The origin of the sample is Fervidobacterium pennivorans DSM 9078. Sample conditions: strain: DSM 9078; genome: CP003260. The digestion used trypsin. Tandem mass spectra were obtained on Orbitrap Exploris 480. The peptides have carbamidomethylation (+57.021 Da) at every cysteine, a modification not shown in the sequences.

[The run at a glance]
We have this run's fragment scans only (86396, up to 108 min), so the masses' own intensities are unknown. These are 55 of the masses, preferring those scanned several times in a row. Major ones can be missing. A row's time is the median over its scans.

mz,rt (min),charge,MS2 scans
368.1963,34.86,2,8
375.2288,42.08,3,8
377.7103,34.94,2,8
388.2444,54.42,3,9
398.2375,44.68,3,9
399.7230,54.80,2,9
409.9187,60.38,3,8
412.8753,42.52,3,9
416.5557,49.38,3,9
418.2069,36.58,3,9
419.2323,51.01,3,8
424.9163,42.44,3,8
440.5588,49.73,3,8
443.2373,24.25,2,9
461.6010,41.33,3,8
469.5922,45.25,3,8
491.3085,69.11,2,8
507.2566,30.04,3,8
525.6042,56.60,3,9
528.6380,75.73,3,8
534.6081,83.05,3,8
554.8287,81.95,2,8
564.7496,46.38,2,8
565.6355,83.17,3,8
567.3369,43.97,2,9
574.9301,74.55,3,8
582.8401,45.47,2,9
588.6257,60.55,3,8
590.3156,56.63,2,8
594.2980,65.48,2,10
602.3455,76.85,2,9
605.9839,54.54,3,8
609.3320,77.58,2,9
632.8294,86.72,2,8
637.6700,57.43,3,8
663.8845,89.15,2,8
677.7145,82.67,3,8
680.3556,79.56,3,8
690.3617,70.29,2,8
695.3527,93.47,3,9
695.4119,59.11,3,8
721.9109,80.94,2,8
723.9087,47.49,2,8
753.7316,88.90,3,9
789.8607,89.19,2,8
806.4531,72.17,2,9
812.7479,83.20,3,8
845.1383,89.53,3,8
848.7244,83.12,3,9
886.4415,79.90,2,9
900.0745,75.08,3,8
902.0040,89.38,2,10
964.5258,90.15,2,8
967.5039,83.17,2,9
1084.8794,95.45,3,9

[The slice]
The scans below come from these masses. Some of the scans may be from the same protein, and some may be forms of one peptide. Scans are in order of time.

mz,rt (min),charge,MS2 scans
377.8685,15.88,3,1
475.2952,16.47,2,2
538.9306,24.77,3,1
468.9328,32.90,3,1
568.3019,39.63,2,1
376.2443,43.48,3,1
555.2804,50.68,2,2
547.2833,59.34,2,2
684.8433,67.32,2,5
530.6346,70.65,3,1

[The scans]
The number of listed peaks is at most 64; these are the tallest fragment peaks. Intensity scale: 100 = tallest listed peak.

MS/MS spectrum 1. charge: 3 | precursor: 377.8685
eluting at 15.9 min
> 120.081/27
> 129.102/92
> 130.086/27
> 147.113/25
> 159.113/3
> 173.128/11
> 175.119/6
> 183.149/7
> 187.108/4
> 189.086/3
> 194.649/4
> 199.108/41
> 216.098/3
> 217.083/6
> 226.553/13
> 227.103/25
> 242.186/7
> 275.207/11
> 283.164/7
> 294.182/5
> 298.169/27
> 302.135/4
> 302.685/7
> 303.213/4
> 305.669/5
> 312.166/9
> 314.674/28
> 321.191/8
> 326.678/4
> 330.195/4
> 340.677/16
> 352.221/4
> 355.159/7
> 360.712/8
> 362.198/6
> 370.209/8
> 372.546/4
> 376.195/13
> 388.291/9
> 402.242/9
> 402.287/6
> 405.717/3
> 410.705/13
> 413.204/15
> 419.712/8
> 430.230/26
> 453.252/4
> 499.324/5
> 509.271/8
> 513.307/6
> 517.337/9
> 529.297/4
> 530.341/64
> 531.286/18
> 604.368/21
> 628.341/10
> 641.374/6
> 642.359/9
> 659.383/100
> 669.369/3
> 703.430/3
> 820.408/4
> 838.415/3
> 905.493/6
Marked peaks: y(1)-H2O (129.102), y(1)-NH3 (130.086), imm. F (120.081), y(1) (147.113), b(6)++ (340.677), b(8)-H2O++ (410.705), b(7)++ (376.195), a(2) (173.128), b(5)++ (312.166), y(5) (509.271), b(8)++ (419.712), y(2) (294.182), b(8)-H2O (820.408), b(8) (838.415)
Proposed peptides:
1) SLREHGASFK: confident
Another precursor seems to contribute: KVSDVSELKK, 3+, precursor 378.22. Ions: y(2) (275.207), y(3) (388.291), b(4) (430.230), y(4) (517.337), b(5) (529.297), y(5) (604.368), y(6) (703.430), y(8) (905.493)

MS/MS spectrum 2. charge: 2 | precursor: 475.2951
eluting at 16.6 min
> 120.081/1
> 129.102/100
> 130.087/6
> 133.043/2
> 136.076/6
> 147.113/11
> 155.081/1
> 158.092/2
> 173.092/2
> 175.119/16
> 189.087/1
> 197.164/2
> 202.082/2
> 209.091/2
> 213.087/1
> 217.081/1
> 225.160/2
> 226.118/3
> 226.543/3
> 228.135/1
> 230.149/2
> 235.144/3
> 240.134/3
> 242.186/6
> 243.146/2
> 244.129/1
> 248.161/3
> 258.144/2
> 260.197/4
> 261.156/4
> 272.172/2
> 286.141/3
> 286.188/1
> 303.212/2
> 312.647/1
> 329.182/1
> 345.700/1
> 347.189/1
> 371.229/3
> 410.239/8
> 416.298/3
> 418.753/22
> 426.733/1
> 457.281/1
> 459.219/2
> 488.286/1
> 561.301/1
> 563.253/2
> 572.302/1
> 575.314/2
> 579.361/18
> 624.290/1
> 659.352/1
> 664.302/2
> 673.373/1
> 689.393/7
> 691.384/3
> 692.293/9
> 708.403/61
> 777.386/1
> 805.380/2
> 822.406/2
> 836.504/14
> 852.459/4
Marked peaks: y(5) (708.403), y(6)++ (418.753), y(4) (579.361), y(1) (175.119), y(6) (836.504), y(6)-NH3++ (410.239), imm. Y (136.076), b(2) (242.186), b(3) (371.229), y(3) (416.298), internal-KE-H2O (240.134), y(1)-NH3 (158.092), internal-KE (258.144), internal-KE-CO (230.149), y(2) (303.212), b(2)-NH3 (225.160), y(5)-H2O++ (345.700), y(2)-NH3 (286.188)
Proposed peptides:
1) IKEYLKR: fairly confident

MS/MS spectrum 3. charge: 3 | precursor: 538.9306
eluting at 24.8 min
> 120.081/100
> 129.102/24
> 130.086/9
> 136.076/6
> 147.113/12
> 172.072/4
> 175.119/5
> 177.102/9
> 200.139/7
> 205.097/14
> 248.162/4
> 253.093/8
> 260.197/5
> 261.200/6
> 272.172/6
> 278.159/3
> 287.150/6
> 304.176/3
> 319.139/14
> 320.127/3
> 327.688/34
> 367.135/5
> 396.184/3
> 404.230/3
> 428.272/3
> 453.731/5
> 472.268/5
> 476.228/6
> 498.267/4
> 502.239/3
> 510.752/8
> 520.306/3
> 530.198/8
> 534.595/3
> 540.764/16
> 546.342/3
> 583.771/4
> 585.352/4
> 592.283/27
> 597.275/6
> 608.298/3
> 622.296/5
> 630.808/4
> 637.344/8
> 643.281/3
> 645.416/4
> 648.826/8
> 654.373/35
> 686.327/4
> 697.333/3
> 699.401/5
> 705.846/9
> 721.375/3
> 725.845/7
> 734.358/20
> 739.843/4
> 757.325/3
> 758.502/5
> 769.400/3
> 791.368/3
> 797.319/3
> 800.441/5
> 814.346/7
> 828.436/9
Marked peaks: imm. F (120.081), y(5) (654.373), y(5)++ (327.688), y(9)++ (592.283), y(12)++ (734.358), b(3) (319.139), b(2) (205.097), y(11)++ (705.846), a(2) (177.102), y(10)++ (648.826), internal-YNHD (530.198), y(8)++ (510.752), y(5)-NH3 (637.344), internal-HD (253.093), y(12)-NH3++ (725.845), y(2) (272.172), imm. Y (136.076), y(7)++ (453.731), y(1) (175.119), internal-NHD (367.135), internal-GN (172.072), y(9)-NH3++ (583.771), y(3) (428.272), y(11)-NH3++ (697.333), y(8)-NH3++ (502.239), y(6) (769.400)
Proposed peptides:
1) FGNIYNHDPERPR: confident

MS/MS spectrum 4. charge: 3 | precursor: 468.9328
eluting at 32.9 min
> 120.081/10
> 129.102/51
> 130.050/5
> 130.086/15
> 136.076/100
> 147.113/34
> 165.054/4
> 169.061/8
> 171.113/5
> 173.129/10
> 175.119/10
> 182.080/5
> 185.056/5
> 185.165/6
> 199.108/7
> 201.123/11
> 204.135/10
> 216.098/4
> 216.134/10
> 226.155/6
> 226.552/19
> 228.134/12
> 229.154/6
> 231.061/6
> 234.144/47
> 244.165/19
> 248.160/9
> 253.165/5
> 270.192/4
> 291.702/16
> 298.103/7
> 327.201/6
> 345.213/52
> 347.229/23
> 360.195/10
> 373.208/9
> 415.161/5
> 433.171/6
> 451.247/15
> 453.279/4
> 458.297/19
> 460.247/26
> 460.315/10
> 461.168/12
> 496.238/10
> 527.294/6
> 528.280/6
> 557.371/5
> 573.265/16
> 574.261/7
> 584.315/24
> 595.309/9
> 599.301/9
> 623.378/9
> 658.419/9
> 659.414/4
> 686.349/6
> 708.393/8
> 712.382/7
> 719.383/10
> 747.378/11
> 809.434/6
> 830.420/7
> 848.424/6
Marked peaks: imm. Y (136.076), y(3) (345.213), y(1)-H2O (129.102), y(1) (147.113), b(5) (584.315), y(4) (458.297), y(1)-NH3 (130.086), b(6) (747.378), a(6) (719.383), y(2) (248.160), y(6) (658.419), b(7)-H2O (830.420), b(4) (527.294), y(3)-H2O (327.201), b(7) (848.424), y(5) (557.371), b(2)-NH3 (253.165), b(2) (270.192)
Proposed peptides:
1) IRQEGYTVIPTK: confident
Another precursor seems to contribute: QGEYLISK, 2+, precursor 469.25. Ions: y(2) (234.144), y(3) (347.229), y(4) (460.315), y(5) (623.378), y(7) (809.434)

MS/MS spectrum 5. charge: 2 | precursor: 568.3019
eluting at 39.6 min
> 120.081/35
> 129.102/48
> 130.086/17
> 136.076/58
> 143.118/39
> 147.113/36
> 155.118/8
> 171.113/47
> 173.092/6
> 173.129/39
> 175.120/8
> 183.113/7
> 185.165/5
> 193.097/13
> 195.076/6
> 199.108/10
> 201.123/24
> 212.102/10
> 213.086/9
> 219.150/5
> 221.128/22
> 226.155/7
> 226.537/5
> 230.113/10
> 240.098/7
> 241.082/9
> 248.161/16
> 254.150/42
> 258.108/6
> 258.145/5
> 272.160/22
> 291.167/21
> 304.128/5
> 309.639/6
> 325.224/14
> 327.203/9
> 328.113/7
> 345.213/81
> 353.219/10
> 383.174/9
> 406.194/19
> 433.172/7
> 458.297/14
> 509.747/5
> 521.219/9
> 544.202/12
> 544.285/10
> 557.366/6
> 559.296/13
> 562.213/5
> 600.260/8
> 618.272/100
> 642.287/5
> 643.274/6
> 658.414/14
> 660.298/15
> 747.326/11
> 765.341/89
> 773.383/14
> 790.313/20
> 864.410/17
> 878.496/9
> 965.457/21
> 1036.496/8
Against scan 4, this peptide measures about 269.19 Da lighter. The peaks in common include that scan's y(1), y(2), y(3), y(4), y(5) and y(6). Moved by the same mass: that scan's b(4) to 258.108 (b(2) here).
Marked peaks: y(3) (345.213), imm. Y (136.076), y(1)-H2O (129.102), y(1) (147.113), y(1)-NH3 (130.086), y(2) (248.161), b(6)-H2O (660.298), y(4) (458.297), b(7)-H2O (773.383), y(6) (658.414), precursor-H2O++ (559.296), a(2) (230.113), y(3)-H2O (327.203), y(8) (878.496), b(2)-NH3 (241.082), b(2)-H2O (240.098), b(2) (258.108), y(5) (557.366), b(5)-NH3 (562.213)
Proposed peptides:
1) QEGYTVIPTK: confident
Another precursor seems to contribute: VATVFPDDGSK, 2+, precursor 568.29. Ions: b(2) (171.113), b(3) (272.160), y(3) (291.167), y(4) (406.194), y(5) (521.219), y(6) (618.272), y(7) (765.341), y(8) (864.410), y(9) (965.457), y(10) (1036.496)

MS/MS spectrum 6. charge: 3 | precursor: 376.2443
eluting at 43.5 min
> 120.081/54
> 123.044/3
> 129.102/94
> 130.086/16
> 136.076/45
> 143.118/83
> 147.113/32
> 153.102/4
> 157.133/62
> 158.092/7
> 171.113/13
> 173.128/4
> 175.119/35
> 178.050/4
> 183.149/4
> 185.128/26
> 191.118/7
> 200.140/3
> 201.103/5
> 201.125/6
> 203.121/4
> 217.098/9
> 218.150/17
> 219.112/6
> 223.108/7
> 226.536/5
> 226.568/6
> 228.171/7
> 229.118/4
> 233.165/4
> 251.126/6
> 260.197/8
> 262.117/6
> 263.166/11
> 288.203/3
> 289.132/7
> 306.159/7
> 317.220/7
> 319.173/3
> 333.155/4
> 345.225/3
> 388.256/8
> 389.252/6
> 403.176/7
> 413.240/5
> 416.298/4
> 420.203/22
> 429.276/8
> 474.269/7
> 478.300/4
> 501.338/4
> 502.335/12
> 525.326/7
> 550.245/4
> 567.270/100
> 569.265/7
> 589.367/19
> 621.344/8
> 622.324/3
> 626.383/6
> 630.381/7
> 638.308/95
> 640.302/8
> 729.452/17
Marked peaks: y(1)-H2O (129.102), a(2) (143.118), y(1) (147.113), y(7) (729.452), y(2) (218.150), y(1)-NH3 (130.086), b(2) (171.113), y(4) (388.256), y(8)++ (429.276), y(6) (630.381), y(3) (317.220), b(6) (626.383), y(2)-NH3 (201.125), internal-VEIA (413.240), b(2)-H2O (153.102), y(5) (501.338), y(2)-H2O (200.140)
Proposed peptides:
1) GIVKVEIAVAK: confident

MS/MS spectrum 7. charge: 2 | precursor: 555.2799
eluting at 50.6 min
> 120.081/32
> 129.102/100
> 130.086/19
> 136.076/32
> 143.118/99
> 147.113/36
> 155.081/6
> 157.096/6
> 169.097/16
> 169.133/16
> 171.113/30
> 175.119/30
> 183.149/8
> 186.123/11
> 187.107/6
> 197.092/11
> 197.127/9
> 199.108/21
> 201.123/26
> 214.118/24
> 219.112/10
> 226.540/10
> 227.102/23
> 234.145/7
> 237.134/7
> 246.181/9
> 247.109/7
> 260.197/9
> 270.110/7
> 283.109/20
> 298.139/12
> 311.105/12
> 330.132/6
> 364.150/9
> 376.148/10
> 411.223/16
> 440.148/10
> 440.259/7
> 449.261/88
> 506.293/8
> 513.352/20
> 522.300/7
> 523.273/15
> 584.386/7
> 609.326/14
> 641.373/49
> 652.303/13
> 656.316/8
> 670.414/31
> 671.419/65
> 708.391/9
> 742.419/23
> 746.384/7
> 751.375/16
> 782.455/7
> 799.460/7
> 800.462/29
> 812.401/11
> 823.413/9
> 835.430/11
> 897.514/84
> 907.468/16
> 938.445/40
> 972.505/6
Marked peaks: y(1)-H2O (129.102), a(2) (143.118), y(8) (938.445), y(1) (147.113), imm. F (120.081), b(2) (171.113), y(1)-NH3 (130.086), y(5) (609.326), y(2) (246.181), y(6) (708.391), y(7) (823.413), internal-SFE (364.150), internal-VDD (330.132)
Proposed peptides:
1) AVDDVSFEVK via the M+1 peak: fairly confident

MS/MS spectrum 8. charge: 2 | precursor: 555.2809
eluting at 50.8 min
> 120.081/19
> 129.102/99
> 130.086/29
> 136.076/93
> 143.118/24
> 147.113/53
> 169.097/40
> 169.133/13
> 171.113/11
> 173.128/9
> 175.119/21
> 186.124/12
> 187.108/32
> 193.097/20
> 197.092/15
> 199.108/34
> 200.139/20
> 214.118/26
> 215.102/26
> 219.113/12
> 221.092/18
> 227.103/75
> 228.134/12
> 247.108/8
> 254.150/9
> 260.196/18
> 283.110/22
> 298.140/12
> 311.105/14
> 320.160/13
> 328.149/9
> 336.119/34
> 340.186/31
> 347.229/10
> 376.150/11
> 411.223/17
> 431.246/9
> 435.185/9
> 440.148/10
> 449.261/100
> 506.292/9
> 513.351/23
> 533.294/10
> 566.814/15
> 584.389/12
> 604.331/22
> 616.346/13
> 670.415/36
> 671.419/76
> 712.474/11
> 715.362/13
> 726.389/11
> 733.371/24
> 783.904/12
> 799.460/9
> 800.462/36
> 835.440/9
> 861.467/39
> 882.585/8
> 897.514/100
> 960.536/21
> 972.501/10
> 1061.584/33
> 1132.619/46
Marked peaks: y(1)-H2O (129.102), imm. Y (136.076), y(1) (147.113), y(6) (670.415), y(1)-NH3 (130.086), a(2) (283.110), y(2) (260.196), b(2) (311.105), b(3)-CH4SO (376.150), b(3) (440.148), y(7) (799.460), b(2)-CH4SO (247.108)
Proposed peptides:
1) M[+15.9949]YEPAELIK: confident
Another precursor seems to contribute: VDGYVATVKEAGESLK, 3+, precursor 555.96. Ions: b(2) (215.102), y(3) (347.229), b(4) (435.185), y(5) (533.294), y(6) (604.331), y(7) (733.371), y(8) (861.467), y(9) (960.536), y(10) (1061.584), y(11) (1132.619)

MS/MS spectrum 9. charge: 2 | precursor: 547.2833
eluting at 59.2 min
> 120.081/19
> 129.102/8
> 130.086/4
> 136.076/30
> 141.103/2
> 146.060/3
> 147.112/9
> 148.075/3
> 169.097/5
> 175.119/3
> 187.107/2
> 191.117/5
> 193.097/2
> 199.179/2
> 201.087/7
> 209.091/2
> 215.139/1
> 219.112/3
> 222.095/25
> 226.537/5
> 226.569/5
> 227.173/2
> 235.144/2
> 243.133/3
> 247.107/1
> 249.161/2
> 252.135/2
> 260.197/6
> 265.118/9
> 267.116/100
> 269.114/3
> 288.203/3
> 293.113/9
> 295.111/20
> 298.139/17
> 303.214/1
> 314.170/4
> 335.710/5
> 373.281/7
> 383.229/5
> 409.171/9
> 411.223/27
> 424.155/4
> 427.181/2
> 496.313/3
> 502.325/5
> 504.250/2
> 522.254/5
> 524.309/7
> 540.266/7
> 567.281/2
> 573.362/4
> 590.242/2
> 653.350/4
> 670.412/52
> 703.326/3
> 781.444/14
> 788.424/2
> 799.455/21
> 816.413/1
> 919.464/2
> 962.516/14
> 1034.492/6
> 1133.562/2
Compared with scan 8, this peptide measures about 16.00 Da lighter. The peaks in common include scan 8's y(1), y(2), y(6) and y(7). Moved by the same mass: scan 8's b(2) to 295.111, b(3) to 424.155.
Marked peaks: a(2) (267.116), y(6) (670.412), imm. Y (136.076), internal-PAEL (411.223), y(7) (799.455), b(2) (295.111), internal-EPA (298.139), y(7)-H2O (781.444), y(8) (962.516), y(1) (147.112), internal-YE-CO (265.118), internal-YE (293.113), y(1)-H2O (129.102), y(3) (373.281), internal-PAELI (524.309), internal-AE (201.087), y(2) (260.197), internal-PA (169.097), y(4) (502.325), y(6)++ (335.710), y(1)-NH3 (130.086), b(3) (424.155), y(5) (573.362), internal-AEL (314.170), internal-EL (243.133), internal-EPAE (427.181), internal-PA-CO (141.103), internal-EL-CO (215.139)
Proposed peptides:
1) MYEPAELIK: confident

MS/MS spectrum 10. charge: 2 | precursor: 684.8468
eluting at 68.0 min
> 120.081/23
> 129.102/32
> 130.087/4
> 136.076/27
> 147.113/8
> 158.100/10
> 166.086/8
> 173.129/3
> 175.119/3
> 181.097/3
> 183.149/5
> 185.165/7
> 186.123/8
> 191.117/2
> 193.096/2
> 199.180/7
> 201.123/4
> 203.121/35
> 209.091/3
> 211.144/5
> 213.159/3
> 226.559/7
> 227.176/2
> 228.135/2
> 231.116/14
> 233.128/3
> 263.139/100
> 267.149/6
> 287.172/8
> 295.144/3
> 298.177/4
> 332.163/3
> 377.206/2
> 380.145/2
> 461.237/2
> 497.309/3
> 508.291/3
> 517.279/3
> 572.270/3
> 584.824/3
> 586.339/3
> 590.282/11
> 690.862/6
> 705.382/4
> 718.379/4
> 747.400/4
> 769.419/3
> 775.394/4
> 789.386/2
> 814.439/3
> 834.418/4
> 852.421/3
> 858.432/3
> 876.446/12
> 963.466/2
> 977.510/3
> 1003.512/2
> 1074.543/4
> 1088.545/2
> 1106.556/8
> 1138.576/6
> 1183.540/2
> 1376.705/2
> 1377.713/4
Marked peaks: y(2) (263.139), a(2) (203.121), imm. Y (136.076), imm. F (120.081), b(2) (231.116), internal-PLSYE (590.282), b(10) (1106.556), y(1) (166.086), internal-TGK (287.172), internal-GK (186.123), y(10) (1138.576), internal-PL-CO (183.149), internal-PL (211.144), internal-VT (201.123), internal-PLS (298.177), b(3) (332.163), internal-VT-CO (173.129), y(7) (852.421), b(9) (977.510), b(5) (517.279), b(10)-H2O (1088.545), internal-PLSY (461.237), internal-SYE (380.145)
Proposed peptides:
1) MVTGKPLSYEPF: confident

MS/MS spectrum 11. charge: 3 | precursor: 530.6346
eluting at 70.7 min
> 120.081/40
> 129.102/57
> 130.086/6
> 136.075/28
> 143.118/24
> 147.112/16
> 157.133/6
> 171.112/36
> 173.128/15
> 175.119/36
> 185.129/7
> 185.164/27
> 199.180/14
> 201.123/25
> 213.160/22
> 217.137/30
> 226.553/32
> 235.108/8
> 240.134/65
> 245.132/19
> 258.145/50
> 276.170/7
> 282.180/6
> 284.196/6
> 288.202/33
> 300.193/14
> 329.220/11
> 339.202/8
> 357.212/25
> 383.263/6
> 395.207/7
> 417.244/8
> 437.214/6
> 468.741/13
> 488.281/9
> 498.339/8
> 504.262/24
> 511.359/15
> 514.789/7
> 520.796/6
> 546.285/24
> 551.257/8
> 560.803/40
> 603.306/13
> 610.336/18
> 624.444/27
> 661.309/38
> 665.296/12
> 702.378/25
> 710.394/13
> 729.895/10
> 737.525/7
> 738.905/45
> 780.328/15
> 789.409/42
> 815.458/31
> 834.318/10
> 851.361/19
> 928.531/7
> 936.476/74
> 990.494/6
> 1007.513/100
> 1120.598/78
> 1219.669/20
Marked peaks: y(8) (1007.513), y(9) (1120.598), y(7) (936.476), b(3)-H2O (240.134), b(3) (258.145), y(13)++ (738.905), y(6) (789.409), imm. F (120.081), y(9)++ (560.803), y(5) (661.309), b(2) (171.112), y(1) (175.119), y(2) (288.202), internal-LV-CO (185.164), internal-SL (201.123), internal-GSLV (357.212), a(2) (143.118), y(4) (546.285), y(8)++ (504.262), internal-LV (213.160), y(10) (1219.669), y(10)++ (610.336), internal-SL-CO (173.128), internal-SLV (300.193), y(7)++ (468.741), y(12)++ (710.394), y(13)-H2O++ (729.895), y(3) (417.244), y(6)++ (395.207), internal-LA (185.129), internal-FK (276.170), internal-SLV-H2O (282.180), internal-VLA (284.196), y(8)-NH3 (990.494), internal-LA-CO (157.133)
Proposed peptides:
1) IGSLVLAFKDEEIR: tentative
2) IGSLVLAFKDEELR: tentative
Mass alone cannot separate the I and L versions.

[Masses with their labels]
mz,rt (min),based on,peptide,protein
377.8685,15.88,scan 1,SLREHGASFK,smpB
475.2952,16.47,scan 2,IKEYLKR,smpB
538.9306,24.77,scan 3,FGNIYNHDPERPR,smpB
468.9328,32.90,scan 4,IRQEGYTVIPTK,smpB
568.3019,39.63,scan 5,QEGYTVIPTK,smpB
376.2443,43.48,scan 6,GIVKVEIAVAK,smpB
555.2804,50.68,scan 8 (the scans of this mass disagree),M[+15.9949]YEPAELIK,Metal-dependent carboxypeptidase (H9UBT5)
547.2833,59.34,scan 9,MYEPAELIK,Metal-dependent carboxypeptidase (H9UBT5)
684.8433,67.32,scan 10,MVTGKPLSYEPF,Metal-dependent carboxypeptidase (H9UBT5)
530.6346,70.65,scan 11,IGSLVLAFKDEEIR (I or L uncertain),Dehydrogenase (H9UC39)

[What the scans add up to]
- Scans 1, 2, 3, 4, 5 and 6: 6 peptides of SsrA-binding protein (smpB, H9U9N1). These scans cover residues 33-42, 65-77, 93-104, 111-121 and 141-147 of its 147 residues.
- Scans 8, 9 and 10: 2 peptides of Metal-dependent carboxypeptidase (Ferpe_0864, H9UBT5). These scans cover residues 453-473 of its 489 residues.